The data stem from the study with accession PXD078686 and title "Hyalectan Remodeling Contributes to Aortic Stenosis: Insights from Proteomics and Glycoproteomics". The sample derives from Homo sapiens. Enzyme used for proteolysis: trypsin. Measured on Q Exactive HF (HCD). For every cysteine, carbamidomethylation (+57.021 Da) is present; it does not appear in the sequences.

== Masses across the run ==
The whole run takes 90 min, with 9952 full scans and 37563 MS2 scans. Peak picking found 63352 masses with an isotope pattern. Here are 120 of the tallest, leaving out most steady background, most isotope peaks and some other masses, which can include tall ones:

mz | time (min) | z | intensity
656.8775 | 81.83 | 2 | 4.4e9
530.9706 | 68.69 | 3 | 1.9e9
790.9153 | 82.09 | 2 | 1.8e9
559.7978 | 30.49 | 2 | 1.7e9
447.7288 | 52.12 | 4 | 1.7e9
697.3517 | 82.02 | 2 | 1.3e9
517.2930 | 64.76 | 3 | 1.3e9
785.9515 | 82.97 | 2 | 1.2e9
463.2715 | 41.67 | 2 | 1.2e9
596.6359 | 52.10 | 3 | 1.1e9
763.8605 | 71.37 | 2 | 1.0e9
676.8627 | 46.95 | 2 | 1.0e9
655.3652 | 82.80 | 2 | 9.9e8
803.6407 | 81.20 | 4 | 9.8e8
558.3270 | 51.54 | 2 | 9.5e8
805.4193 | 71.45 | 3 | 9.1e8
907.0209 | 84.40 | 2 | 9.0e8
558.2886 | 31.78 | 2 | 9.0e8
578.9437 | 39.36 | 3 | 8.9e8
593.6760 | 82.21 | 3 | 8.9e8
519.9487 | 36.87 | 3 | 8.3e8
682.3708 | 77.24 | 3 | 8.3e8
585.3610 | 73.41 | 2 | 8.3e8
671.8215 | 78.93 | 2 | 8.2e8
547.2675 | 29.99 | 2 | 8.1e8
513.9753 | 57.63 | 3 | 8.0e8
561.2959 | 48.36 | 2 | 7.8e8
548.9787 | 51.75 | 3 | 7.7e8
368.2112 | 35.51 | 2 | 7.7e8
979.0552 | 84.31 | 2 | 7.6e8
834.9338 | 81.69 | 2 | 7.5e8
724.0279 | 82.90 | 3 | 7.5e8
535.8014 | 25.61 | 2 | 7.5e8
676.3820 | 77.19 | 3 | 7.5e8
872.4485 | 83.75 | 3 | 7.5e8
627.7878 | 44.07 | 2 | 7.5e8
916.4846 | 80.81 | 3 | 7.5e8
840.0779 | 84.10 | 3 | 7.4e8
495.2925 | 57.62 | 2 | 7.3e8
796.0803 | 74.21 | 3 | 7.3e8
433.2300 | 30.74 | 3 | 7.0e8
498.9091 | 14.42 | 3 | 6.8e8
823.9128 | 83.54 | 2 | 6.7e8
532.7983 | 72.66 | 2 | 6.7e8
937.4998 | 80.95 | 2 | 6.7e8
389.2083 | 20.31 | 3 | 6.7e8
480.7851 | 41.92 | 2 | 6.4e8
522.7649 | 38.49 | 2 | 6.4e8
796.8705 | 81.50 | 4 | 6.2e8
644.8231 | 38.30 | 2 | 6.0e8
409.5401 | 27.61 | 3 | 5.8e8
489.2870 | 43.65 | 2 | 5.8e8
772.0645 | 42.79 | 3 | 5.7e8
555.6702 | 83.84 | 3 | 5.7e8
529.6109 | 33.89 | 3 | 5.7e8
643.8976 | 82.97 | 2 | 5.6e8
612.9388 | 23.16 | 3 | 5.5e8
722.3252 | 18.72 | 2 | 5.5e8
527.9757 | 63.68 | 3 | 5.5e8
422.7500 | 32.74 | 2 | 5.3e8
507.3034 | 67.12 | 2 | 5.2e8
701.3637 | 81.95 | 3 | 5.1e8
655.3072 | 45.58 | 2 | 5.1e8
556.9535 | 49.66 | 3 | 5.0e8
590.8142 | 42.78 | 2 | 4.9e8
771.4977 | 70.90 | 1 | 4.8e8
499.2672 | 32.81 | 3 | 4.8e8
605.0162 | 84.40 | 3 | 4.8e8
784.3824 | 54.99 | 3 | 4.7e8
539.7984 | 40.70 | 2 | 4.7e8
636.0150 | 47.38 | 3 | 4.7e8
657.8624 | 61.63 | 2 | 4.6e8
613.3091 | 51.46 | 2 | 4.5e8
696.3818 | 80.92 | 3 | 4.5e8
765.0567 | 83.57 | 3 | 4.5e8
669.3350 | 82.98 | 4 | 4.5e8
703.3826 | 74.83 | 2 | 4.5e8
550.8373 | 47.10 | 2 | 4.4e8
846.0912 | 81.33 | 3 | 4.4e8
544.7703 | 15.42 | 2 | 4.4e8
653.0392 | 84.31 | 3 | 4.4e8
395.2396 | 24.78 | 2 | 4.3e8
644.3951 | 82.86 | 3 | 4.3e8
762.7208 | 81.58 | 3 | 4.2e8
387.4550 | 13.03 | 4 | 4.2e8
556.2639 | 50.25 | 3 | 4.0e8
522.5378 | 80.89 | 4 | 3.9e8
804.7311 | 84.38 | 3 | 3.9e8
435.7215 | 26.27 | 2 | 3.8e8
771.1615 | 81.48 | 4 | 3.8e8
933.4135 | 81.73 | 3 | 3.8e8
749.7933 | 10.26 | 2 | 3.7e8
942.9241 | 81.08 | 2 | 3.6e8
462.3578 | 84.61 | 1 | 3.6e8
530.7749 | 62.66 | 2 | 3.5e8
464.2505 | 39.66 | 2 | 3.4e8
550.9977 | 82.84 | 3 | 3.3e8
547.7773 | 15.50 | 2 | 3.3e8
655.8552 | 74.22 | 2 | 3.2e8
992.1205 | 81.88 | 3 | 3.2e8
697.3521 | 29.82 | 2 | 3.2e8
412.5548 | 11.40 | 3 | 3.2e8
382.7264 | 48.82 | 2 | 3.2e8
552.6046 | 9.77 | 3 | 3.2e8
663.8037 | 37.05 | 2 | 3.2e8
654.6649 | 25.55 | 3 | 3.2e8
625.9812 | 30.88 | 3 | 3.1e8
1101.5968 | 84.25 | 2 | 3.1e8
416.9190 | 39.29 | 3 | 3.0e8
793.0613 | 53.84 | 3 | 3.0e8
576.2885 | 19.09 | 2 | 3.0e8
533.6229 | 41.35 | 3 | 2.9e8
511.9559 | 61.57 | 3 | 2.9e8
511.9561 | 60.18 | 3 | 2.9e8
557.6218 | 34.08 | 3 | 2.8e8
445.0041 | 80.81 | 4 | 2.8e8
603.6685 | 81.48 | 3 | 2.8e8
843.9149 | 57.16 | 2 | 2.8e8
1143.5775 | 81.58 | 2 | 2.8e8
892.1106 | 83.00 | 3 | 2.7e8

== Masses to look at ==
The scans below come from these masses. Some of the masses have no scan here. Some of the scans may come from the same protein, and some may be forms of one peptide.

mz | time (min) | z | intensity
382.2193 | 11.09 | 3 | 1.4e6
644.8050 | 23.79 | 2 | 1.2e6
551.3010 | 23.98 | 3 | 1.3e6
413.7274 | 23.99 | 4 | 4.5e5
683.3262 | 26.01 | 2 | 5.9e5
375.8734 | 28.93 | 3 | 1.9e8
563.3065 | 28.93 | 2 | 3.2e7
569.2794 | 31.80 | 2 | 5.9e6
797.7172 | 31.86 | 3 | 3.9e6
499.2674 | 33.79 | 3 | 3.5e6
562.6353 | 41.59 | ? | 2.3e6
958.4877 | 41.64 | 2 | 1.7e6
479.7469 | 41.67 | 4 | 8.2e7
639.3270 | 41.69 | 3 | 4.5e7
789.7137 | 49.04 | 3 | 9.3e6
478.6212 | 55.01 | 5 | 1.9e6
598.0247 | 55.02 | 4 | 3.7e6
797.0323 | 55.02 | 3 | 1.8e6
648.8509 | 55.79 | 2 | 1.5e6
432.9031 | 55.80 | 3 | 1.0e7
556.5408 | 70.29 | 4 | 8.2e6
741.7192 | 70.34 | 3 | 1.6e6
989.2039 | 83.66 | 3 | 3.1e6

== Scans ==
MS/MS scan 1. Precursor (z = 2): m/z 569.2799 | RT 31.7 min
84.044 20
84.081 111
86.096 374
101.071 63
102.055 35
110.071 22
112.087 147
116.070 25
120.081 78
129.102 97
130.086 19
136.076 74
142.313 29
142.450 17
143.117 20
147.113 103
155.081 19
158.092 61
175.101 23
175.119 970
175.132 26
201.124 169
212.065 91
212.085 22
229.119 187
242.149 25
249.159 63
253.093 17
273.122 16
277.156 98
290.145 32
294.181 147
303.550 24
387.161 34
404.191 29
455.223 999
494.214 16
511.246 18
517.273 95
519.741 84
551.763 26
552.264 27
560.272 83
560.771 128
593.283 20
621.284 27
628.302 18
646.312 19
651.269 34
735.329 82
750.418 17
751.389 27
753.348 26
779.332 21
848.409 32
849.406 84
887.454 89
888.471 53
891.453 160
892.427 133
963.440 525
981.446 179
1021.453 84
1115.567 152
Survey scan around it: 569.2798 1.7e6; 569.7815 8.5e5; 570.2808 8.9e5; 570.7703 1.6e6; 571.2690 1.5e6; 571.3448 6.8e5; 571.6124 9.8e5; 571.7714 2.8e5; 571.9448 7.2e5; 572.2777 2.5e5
Sequence: VELQELNDR with a sodium ion in place of a proton (+21.982 Da); the site is not settled, 90%
From: Vimentin (VIM, P08670) (or a close relative)
Marked peaks: 175.12: y_1, 290.15: y_2, 404.19: y_3, 517.27: y_4, 646.31: y_5, 887.45: y_7, 519.74: y_8²⁺, 621.28: b_5, 848.41: b_7, 963.44: b_8, 158.09: y_1-NH3, 273.12: y_2-NH3, 387.16: y_3-NH3, 628.30: y_5-H2O, 1021.45: y_8-NH3, 560.27: precursor-H2O²⁺, 560.77: precursor-NH3²⁺, 242.15: internal LQ, 84.04: Imm-E-H2O, 86.10: Imm-L/I, 101.07: Imm-Q, 102.06: Imm-E, 112.09: Imm-R-NH3

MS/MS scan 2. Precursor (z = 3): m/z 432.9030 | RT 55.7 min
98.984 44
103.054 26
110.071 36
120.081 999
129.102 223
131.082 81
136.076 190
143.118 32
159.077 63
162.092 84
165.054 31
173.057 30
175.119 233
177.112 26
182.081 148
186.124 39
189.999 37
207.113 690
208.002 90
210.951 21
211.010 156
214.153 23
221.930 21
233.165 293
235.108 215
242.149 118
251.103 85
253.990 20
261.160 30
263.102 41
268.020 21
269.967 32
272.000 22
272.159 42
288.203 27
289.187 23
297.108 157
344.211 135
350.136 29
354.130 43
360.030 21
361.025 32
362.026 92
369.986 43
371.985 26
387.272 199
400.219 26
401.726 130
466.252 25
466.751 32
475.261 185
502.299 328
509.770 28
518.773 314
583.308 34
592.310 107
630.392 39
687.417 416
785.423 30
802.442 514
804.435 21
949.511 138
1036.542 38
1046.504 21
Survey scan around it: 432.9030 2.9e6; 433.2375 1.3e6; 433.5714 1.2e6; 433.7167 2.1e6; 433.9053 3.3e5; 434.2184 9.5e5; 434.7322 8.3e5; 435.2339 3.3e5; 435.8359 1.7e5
Sequence: IFSFDGKDVLR, 99%
From: Collagen alpha-1(XVIII) chain (COL18A1, P39060)
Marked peaks: 175.12: y_1, 288.20: y_2, 387.27: y_3, 502.30: y_4, 630.39: y_5, 687.42: y_6, 344.21: y_6²⁺, 802.44: y_7, 401.73: y_7²⁺, 949.51: y_8, 475.26: y_8²⁺, 1036.54: y_9, 518.77: y_9²⁺, 592.31: y_10²⁺, 261.16: b_2, 785.42: y_7-NH3, 466.25: y_8-H2O²⁺, 509.77: y_9-H2O²⁺, 583.31: y_10-H2O²⁺, 233.17: a_2, 173.06: internal DG, 186.12: internal GK, 207.11: internal FS-CO, 235.11: internal FS, 263.10: internal FD, 350.14: internal SFD, 400.22: internal GKDV, 120.08: Imm-F

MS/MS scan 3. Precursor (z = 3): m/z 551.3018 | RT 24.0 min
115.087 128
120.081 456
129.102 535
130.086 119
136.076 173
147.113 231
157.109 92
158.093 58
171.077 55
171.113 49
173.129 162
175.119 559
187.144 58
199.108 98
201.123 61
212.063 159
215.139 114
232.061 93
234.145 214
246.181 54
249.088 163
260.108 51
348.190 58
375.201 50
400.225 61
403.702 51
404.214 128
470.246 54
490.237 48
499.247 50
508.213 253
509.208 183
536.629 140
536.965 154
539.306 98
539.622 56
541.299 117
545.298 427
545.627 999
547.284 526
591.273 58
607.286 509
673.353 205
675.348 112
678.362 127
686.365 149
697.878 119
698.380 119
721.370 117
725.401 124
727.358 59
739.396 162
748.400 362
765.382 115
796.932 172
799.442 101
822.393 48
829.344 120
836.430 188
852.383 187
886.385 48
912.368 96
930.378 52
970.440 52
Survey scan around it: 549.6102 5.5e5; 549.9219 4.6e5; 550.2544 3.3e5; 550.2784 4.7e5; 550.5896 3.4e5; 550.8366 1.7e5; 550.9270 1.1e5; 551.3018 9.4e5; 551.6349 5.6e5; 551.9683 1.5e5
Sequence: RTYSLGSALRPSTSR, 99%
From: Vimentin (VIM, P08670)
Marked peaks: 175.12: y_1, 547.28: y_5, 697.88: y_13²⁺, 748.40: y_14²⁺, 678.36: b_6, 765.38: b_7, 836.43: b_8, 739.40: b_14²⁺, 157.11: y_1-H2O, 158.09: y_1-NH3, 686.37: y_6-NH3, 799.44: y_7-NH3, 400.23: y_7-NH3²⁺, 490.24: b_4-H2O, 545.30: precursor-H2O³⁺, 545.63: precursor-NH3³⁺, 136.08: Imm-Y, 698.38: y_13²⁺ M+1

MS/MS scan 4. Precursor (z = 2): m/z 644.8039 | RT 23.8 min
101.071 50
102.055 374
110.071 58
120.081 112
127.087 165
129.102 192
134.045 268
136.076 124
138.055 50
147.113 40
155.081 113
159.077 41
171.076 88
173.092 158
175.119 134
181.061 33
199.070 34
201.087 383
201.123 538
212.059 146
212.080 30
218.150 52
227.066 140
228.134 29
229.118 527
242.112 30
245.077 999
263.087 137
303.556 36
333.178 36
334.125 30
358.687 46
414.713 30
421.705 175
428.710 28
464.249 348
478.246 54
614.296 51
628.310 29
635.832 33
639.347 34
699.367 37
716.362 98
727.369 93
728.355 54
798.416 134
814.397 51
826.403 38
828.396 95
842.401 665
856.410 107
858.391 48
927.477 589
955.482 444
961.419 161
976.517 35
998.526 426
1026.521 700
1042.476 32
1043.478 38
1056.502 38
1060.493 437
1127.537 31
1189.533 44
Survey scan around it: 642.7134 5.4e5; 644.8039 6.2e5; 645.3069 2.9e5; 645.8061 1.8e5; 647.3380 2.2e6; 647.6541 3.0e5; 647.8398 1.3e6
Sequence: VEVERDNLAED, 99%
From: Vimentin (VIM, P08670)
Marked peaks: 134.05: y_1, 263.09: y_2, 334.13: y_3, 961.42: y_8, 1060.49: y_9, 1189.53: y_10, 229.12: b_2, 728.36: b_6, 842.40: b_7, 421.71: b_7²⁺, 955.48: b_8, 478.25: b_8²⁺, 1026.52: b_9, 245.08: y_2-H2O, 1042.48: y_9-H2O, 201.12: a_2, 998.53: a_9, 173.09: internal AE-CO, 201.09: internal AE, 228.13: internal NL, 102.06: Imm-E, 1043.48: y_9-H2O M+1

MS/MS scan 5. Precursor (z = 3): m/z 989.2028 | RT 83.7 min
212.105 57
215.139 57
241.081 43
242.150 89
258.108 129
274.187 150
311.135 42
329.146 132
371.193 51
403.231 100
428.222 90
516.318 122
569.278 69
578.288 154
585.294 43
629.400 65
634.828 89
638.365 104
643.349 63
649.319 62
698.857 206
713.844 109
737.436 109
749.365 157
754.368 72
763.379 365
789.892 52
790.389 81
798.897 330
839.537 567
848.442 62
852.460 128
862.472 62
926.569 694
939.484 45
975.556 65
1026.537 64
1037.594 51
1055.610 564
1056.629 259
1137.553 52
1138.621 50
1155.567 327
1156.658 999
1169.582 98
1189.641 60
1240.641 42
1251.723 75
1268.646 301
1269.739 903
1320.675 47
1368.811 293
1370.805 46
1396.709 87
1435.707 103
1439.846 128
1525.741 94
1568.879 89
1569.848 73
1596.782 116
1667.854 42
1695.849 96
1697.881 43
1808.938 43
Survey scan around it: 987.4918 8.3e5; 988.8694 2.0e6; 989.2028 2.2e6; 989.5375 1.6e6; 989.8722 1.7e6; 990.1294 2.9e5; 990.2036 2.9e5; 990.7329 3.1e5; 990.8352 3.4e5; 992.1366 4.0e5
Sequence: VN(deam)GRPLVDSSELQEAVLTESPLLLEVR isolated at M+1, 90%
From: Serine protease HTRA3 (HTRA3, P83110)
Marked peaks: 274.19: y_2, 403.23: y_3, 516.32: y_4, 629.40: y_5, 839.54: y_7, 926.57: y_8, 1055.61: y_9, 1156.66: y_10, 1269.74: y_11, 1368.81: y_12, 1439.85: y_13, 1568.88: y_14, 428.22: b_4, 638.37: b_6, 737.44: b_7, 852.46: b_8, 939.48: b_9, 1155.57: b_11, 578.29: b_11²⁺, 1268.65: b_12, 634.83: b_12²⁺, 1396.71: b_13, 698.86: b_13²⁺, 1525.74: b_14, 763.38: b_14²⁺, 1596.78: b_15, 798.90: b_15²⁺, 1695.85: b_16, 848.44: b_16²⁺, 1808.94: b_17, 1037.59: y_9-H2O, 1251.72: y_11-H2O, 1137.55: b_11-H2O, 569.28: b_11-H2O²⁺, 754.37: b_14-H2O²⁺, 789.89: b_15-H2O²⁺, 790.39: b_15-NH3²⁺, 1667.85: a_16, 215.14: internal LT, 242.15: internal LQ, 258.11: internal QE, 311.14: internal QEA-H2O, 329.15: internal QEA, 371.19: internal ELQ

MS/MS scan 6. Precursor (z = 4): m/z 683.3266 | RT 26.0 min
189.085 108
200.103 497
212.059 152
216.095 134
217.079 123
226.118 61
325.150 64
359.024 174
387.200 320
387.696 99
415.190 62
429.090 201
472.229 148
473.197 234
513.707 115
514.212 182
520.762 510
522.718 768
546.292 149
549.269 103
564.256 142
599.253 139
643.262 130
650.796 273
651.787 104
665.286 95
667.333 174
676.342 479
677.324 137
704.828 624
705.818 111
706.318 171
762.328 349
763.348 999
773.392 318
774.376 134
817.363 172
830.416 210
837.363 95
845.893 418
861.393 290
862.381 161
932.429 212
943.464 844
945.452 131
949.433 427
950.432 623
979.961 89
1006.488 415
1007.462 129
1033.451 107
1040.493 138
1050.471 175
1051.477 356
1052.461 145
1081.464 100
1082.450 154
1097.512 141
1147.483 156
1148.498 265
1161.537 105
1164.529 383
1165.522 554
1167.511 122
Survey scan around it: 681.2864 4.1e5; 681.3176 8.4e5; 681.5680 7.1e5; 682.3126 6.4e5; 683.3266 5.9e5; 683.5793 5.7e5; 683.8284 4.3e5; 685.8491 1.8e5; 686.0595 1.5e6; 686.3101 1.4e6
Sequence: GDKGDP(ox)GVGERGPP(ox)GPQGPP(ox)GPP(ox)GPSFR, 35%
From: Collagen alpha-1(XVIII) chain (COL18A1, P39060), if the peptide is right
Marked peaks: 676.34: y_6, 773.39: y_7, 387.20: y_7²⁺, 830.42: y_8, 943.46: y_9, 472.23: y_9²⁺, 520.76: y_10²⁺, 549.27: y_11²⁺, 473.20: b_5, 643.26: b_7, 704.83: b_15²⁺, 845.89: b_18²⁺, 564.26: b_18³⁺, 1161.54: b_25²⁺, 837.36: b_18-NH3²⁺, 325.15: internal GPP(ox)G

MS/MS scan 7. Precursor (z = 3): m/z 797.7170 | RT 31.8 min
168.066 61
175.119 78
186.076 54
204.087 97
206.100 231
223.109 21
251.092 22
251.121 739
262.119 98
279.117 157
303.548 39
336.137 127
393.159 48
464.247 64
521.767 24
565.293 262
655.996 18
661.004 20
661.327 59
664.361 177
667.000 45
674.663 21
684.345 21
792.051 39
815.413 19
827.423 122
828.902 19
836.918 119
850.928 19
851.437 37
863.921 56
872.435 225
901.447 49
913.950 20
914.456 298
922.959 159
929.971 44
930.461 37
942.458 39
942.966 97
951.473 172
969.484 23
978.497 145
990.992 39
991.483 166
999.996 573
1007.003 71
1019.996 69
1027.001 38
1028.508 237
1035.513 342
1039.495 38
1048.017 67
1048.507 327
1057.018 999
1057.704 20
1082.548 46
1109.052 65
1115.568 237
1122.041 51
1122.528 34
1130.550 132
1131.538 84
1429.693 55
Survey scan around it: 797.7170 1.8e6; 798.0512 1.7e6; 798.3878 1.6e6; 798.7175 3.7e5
Sequence: MFGGPGTASRPSSSR(cit)SYVTTSTR, 90%
From: Vimentin (VIM, P08670)
Marked peaks: 175.12: y_1, 464.25: y_4, 565.29: y_5, 664.36: y_6, 827.42: y_7, 914.46: y_8, 1429.69: y_13, 836.92: y_15²⁺, 872.44: y_16²⁺, 922.96: y_17²⁺, 951.47: y_18²⁺, 1000.00: y_19²⁺, 1028.51: y_20²⁺, 1057.02: y_21²⁺, 1130.55: y_22²⁺, 279.12: b_2, 336.14: b_3, 393.16: b_4, 863.92: y_16-NH3²⁺, 913.95: y_17-H2O²⁺, 942.46: y_18-H2O²⁺, 990.99: y_19-H2O²⁺, 991.48: y_19-NH3²⁺, 1020.00: y_20-NH3²⁺, 1048.02: y_21-H2O²⁺, 1048.51: y_21-NH3²⁺, 1122.04: y_22-NH3²⁺, 251.12: a_2, 262.12: internal FGG

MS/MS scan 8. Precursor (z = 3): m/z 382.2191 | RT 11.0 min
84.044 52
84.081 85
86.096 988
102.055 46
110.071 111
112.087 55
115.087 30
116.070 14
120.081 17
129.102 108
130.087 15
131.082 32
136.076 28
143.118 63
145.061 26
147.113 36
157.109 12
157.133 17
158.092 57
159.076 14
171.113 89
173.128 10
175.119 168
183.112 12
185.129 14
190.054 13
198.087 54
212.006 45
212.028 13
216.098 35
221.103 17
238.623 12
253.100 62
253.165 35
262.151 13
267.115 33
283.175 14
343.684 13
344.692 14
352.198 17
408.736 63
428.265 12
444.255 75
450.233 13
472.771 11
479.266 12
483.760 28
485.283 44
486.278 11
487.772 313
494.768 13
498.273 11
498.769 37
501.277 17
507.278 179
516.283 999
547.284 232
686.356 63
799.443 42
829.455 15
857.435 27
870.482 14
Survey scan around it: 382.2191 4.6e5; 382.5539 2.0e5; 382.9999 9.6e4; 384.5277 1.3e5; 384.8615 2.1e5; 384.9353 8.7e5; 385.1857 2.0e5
Compared with scan 3, the neutral mass is about 507.25 Da lighter. Recurring here: scan 3's y_1 and y_5. Shifted by that mass, divided by the ion's charge: that scan's b_6 to 171.11 (b_2 here), y_13²⁺ to 444.26 (y_8²⁺ here).
Sequence: LGSALRPSTSR, 99%
From: Vimentin (VIM, P08670)
Marked peaks: 175.12: y_1, 262.15: y_2, 450.23: y_4, 547.28: y_5, 352.20: y_6²⁺, 408.74: y_7²⁺, 444.26: y_8²⁺, 487.77: y_9²⁺, 516.28: y_10²⁺, 171.11: b_2, 157.11: y_1-H2O, 158.09: y_1-NH3, 686.36: y_6-NH3, 343.68: y_6-NH3²⁺, 799.44: y_7-NH3, 870.48: y_8-NH3, 507.28: y_10-H2O²⁺, 143.12: a_2, 131.08: internal SA-CO, 145.06: internal GS, 157.13: internal AL-CO, 159.08: internal SA, 185.13: internal AL, 198.09: internal GSA-H2O, 216.10: internal GSA, 428.27: internal SALR, 86.10: Imm-L/I, 112.09: Imm-R-NH3

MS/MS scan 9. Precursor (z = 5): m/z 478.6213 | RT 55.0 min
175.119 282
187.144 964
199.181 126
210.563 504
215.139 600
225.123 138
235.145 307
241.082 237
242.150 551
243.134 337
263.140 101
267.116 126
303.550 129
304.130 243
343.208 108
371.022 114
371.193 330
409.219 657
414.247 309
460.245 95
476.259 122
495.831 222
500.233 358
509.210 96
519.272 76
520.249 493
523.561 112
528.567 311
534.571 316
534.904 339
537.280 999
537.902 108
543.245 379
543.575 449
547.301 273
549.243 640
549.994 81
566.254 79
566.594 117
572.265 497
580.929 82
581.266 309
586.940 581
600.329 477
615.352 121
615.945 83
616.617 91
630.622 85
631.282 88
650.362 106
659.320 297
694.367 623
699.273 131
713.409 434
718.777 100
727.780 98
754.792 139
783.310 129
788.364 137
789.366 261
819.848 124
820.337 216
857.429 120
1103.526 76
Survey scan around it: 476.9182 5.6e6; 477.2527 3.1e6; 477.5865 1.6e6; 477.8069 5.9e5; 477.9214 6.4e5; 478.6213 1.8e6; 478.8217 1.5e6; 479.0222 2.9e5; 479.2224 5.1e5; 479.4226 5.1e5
Sequence: LQEEMLQREEAENTLQSFR + a calcium ion in place of two protons (+37.947 Da) (site open), 90%
From: Vimentin (VIM, P08670)
Marked peaks: 175.12: y_1, 409.22: y_3, 537.28: y_4, 650.36: y_5, 549.24: y_13³⁺, 586.94: y_14³⁺, 630.62: y_15³⁺, 242.15: b_2, 371.19: b_3, 500.23: b_4, 631.28: b_5, 819.85: b_13²⁺, 519.27: y_4-H2O, 520.25: y_4-NH3, 225.12: b_2-NH3

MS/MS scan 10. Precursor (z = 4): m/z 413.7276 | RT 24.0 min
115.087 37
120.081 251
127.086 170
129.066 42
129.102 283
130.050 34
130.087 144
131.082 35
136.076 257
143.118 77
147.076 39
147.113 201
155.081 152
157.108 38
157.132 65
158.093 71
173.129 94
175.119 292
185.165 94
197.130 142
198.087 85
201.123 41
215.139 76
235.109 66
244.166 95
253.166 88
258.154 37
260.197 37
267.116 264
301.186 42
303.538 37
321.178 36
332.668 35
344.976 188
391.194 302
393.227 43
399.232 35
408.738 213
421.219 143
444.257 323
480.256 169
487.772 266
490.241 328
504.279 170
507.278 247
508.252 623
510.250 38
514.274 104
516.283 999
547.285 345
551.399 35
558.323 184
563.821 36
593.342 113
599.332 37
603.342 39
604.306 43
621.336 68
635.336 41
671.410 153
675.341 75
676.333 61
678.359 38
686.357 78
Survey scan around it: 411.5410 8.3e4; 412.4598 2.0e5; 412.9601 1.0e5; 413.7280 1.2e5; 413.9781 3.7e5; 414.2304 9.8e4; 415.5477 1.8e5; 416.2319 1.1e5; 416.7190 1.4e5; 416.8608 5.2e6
The same neutral mass as scan 3, at another charge and at about the same time. Shared peaks include that scan's b_6, y_1 and y_5.
Sequence: RTYSLGSALRPSTSR, 99%
From: Vimentin (VIM, P08670)
Marked peaks: 175.12: y_1, 547.29: y_5, 408.74: y_7²⁺, 444.26: y_8²⁺, 487.77: y_9²⁺, 516.28: y_10²⁺, 258.15: b_2, 421.22: b_3, 508.25: b_4, 621.34: b_5, 678.36: b_6, 157.11: y_1-H2O, 158.09: y_1-NH3, 686.36: y_6-NH3, 507.28: y_10-H2O²⁺, 563.82: y_11-H2O²⁺, 490.24: b_4-H2O, 604.31: b_5-NH3, 393.23: a_3, 480.26: a_4, 593.34: a_5, 173.13: internal SL-CO, 201.12: internal SL, 136.08: Imm-Y

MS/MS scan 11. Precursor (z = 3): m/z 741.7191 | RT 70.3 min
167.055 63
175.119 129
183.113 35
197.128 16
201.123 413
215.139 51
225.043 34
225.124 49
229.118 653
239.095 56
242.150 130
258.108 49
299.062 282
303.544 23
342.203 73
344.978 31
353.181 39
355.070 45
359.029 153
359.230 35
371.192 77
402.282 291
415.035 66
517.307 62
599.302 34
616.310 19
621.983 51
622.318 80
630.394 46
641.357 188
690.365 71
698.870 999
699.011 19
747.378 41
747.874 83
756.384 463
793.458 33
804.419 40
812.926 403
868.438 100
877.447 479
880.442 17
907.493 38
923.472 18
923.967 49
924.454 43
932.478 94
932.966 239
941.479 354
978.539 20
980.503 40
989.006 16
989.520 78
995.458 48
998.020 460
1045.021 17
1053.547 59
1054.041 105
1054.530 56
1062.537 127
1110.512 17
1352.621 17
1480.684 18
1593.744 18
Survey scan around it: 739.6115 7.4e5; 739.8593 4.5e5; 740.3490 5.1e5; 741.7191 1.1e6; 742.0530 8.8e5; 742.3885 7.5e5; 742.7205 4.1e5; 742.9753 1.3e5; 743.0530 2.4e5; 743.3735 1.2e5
Sequence: VELQELN(deam)DRFANYIDKVR, 99%
From: Vimentin (VIM, P08670)
Marked peaks: 175.12: y_1, 402.28: y_3, 517.31: y_4, 630.39: y_5, 793.46: y_6, 907.49: y_7, 978.54: y_8, 641.36: y_10²⁺, 698.87: y_11²⁺, 756.38: y_12²⁺, 812.93: y_13²⁺, 877.45: y_14²⁺, 941.48: y_15²⁺, 998.02: y_16²⁺, 1062.54: y_17²⁺, 229.12: b_2, 342.20: b_3, 599.30: b_5, 1593.74: b_13, 747.38: y_12-H2O²⁺, 747.87: y_12-NH3²⁺, 804.42: y_13-NH3²⁺, 868.44: y_14-H2O²⁺, 932.48: y_15-H2O²⁺, 932.97: y_15-NH3²⁺, 989.01: y_16-H2O²⁺, 201.12: a_2, 242.15: internal LQ, 258.11: internal QE, 353.18: internal ELQ-H2O, 371.19: internal ELQ

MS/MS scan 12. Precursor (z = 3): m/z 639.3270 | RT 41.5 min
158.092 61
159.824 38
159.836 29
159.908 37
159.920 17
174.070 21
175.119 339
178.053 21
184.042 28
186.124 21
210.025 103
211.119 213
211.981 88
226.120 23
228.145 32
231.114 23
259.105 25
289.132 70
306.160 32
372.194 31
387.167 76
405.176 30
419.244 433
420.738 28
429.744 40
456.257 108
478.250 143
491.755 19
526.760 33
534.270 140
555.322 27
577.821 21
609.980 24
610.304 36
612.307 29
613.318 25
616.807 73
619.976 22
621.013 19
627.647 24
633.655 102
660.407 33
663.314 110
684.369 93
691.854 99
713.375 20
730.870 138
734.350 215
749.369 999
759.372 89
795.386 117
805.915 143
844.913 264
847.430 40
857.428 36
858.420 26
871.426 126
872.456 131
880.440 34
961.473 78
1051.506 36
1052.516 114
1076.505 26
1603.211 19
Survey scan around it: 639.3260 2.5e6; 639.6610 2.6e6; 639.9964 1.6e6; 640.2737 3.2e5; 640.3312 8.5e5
Sequence: ARVEVERDNLAEDIMR, 99%
From: Vimentin (VIM, P08670)
Marked peaks: 175.12: y_1, 306.16: y_2, 419.24: y_3, 534.27: y_4, 663.31: y_5, 734.35: y_6, 847.43: y_7, 961.47: y_8, 1076.51: y_9, 616.81: y_10²⁺, 795.39: y_13²⁺, 844.91: y_14²⁺, 228.15: b_2, 456.26: b_4, 555.32: b_5, 684.37: b_6, 420.74: b_7²⁺, 478.25: b_8²⁺, 691.85: b_12²⁺, 749.37: b_13²⁺, 805.92: b_14²⁺, 871.43: b_15²⁺, 158.09: y_1-NH3, 289.13: y_2-NH3, 211.12: b_2-NH3, 1052.52: b_9-NH3, 526.76: b_9-NH3²⁺, 633.66: precursor-NH3³⁺

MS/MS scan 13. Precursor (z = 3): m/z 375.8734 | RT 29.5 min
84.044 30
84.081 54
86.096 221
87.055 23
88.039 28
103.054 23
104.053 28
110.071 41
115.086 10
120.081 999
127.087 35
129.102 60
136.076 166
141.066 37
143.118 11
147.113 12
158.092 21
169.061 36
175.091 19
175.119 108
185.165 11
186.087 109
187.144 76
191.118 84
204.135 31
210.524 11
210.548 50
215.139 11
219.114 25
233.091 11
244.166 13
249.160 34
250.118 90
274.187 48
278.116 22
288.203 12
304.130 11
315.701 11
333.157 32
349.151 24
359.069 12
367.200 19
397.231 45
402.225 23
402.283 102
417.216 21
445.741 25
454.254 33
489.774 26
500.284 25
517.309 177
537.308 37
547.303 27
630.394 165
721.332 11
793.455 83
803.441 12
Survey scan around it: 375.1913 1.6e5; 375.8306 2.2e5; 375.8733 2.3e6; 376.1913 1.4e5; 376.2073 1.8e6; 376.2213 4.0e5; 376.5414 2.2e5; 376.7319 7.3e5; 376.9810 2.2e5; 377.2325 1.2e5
Against scan 11, the neutral mass is about 1097.54 Da lighter. Shared peaks include scan 11's y_1, y_3, y_4, y_5 and y_6.
Sequence: FANYIDKVR, 99%
From: Vimentin (VIM, P08670)
Marked peaks: 175.12: y_1, 274.19: y_2, 402.28: y_3, 517.31: y_4, 630.39: y_5, 315.70: y_5²⁺, 793.46: y_6, 397.23: y_6²⁺, 454.25: y_7²⁺, 489.77: y_8²⁺, 219.11: b_2, 333.16: b_3, 158.09: y_1-NH3, 500.28: y_4-NH3, 445.74: y_7-NH3²⁺, 191.12: a_2, 186.09: internal AN, 250.12: internal NY-CO, 278.12: internal NY, 349.15: internal ANY, 84.08: Imm-K-NH3, 86.10: Imm-L/I, 87.06: Imm-N, 88.04: Imm-D, 120.08: Imm-F, 136.08: Imm-Y

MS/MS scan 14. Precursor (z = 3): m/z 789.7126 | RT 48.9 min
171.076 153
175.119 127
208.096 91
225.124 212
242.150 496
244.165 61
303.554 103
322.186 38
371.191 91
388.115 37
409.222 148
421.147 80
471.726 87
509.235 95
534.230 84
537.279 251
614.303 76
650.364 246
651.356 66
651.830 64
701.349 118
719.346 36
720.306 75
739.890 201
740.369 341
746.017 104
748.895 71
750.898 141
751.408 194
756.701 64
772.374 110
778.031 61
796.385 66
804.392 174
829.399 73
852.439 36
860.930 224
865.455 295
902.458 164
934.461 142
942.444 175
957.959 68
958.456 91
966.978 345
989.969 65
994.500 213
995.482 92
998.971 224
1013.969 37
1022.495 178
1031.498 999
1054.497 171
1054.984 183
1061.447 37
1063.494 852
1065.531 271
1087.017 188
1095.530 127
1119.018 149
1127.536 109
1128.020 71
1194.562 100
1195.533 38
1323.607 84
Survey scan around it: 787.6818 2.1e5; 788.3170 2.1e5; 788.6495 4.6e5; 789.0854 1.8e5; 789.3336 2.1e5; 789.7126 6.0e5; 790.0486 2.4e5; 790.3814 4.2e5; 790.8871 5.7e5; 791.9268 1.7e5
Against scan 9, this peptide measures about 21.95 Da lighter. Recurring here: that scan's b_2, b_3, y_1, y_3, y_4 and y_5.
Sequence: LQEEM(ox)LQREEAENTLQSFR, 99%
From: Vimentin (VIM, P08670)
Marked peaks: 175.12: y_1, 322.19: y_2, 409.22: y_3, 537.28: y_4, 650.36: y_5, 751.41: y_6, 865.46: y_7, 994.50: y_8, 1065.53: y_9, 1194.56: y_10, 1323.61: y_11, 740.37: y_12²⁺, 804.39: y_13²⁺, 860.93: y_14²⁺, 934.46: y_15²⁺, 998.97: y_16²⁺, 1063.49: y_17²⁺, 1127.54: y_18²⁺, 242.15: b_2, 371.19: b_3, 902.46: y_15-CH4SO²⁺, 966.98: y_16-CH4SO²⁺, 989.97: y_16-H2O²⁺, 1031.50: y_17-CH4SO²⁺, 1054.50: y_17-H2O²⁺, 1054.98: y_17-NH3²⁺, 1095.53: y_18-CH4SO²⁺, 1119.02: y_18-NH3²⁺, 225.12: b_2-NH3

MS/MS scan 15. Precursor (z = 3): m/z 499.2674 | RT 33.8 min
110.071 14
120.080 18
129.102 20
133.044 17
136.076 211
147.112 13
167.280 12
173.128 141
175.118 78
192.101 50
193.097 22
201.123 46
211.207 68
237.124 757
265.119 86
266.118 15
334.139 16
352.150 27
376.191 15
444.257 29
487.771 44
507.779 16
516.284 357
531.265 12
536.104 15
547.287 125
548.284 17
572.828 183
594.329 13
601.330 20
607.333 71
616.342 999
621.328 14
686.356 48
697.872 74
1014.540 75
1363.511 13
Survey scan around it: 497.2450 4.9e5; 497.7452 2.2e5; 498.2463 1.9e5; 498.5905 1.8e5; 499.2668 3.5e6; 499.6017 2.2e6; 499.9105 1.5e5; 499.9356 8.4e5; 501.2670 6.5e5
Compared with scan 10, the neutral mass is about 156.10 Da lighter. Recurring here: that scan's y_1, y_5, y_8²⁺, y_9²⁺ and y_10²⁺. Shifted by that mass: that scan's b_3 to 265.12 (b_2 here), b_4 to 352.15 (b_3 here).
Sequence: TYSLGSALRPSTSR, 99%
From: Vimentin (VIM, P08670)
Marked peaks: 175.12: y_1, 547.29: y_5, 444.26: y_8²⁺, 487.77: y_9²⁺, 516.28: y_10²⁺, 572.83: y_11²⁺, 616.34: y_12²⁺, 697.87: y_13²⁺, 265.12: b_2, 352.15: b_3, 686.36: y_6-NH3, 1014.54: y_10-NH3, 507.78: y_10-NH3²⁺, 607.33: y_12-H2O²⁺, 334.14: b_3-H2O, 237.12: a_2, 173.13: internal SL-CO, 201.12: internal SL, 136.08: Imm-Y

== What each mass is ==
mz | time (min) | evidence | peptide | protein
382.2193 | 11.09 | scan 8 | LGSALRPSTSR | VIM
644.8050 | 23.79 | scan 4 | VEVERDNLAED | VIM
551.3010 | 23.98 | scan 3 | RTYSLGSALRPSTSR | VIM
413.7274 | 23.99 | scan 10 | RTYSLGSALRPSTSR | VIM
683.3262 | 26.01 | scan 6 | GDKGDP(ox)GVGERGPP(ox)GPQGPP(ox)GPP(ox)GPSFR (only a guess) | COL18A1, if the peptide is right
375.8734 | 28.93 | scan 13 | FANYIDKVR | VIM
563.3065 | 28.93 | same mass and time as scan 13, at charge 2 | FANYIDKVR | VIM
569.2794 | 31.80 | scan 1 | VELQELNDR with a sodium ion in place of a proton (+21.982 Da) (unlocalised) | VIM (or a close relative)
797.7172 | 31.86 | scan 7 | MFGGPGTASRPSSSR(cit)SYVTTSTR | VIM
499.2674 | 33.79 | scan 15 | TYSLGSALRPSTSR | VIM
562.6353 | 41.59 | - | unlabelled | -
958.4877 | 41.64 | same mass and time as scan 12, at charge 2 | ARVEVERDNLAEDIMR | VIM
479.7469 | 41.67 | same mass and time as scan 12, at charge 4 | ARVEVERDNLAEDIMR | VIM
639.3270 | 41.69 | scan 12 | ARVEVERDNLAEDIMR | VIM
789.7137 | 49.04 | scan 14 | LQEEM(ox)LQREEAENTLQSFR | VIM
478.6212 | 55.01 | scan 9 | LQEEMLQREEAENTLQSFR with a calcium ion in place of two protons (+37.947 Da); the site is not settled | VIM
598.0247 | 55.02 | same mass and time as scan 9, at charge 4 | LQEEMLQREEAENTLQSFR with a calcium ion in place of two protons (+37.947 Da); the site is not settled | VIM
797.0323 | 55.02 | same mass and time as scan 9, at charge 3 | LQEEMLQREEAENTLQSFR and a calcium ion in place of two protons (+37.947 Da), position not fixed by the fragments | VIM
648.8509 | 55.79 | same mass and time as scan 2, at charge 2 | IFSFDGKDVLR | COL18A1
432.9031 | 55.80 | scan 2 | IFSFDGKDVLR | COL18A1
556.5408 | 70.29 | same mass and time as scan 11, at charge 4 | VELQELN(deam)DRFANYIDKVR | VIM
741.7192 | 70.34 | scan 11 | VELQELN(deam)DRFANYIDKVR | VIM
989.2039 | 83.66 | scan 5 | VN(deam)GRPLVDSSELQEAVLTESPLLLEVR isolated at M+1 | HTRA3

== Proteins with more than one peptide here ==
- Scans 1, 3, 4, 7, 8, 9, 10, 11, 12, 13, 14 and 15: 10 peptides of Vimentin (VIM, P08670). These scans cover residues 14-50, 105-122, 169-184 and 189-207 of its 466 residues. 1 of the peptides could also come from a close relative.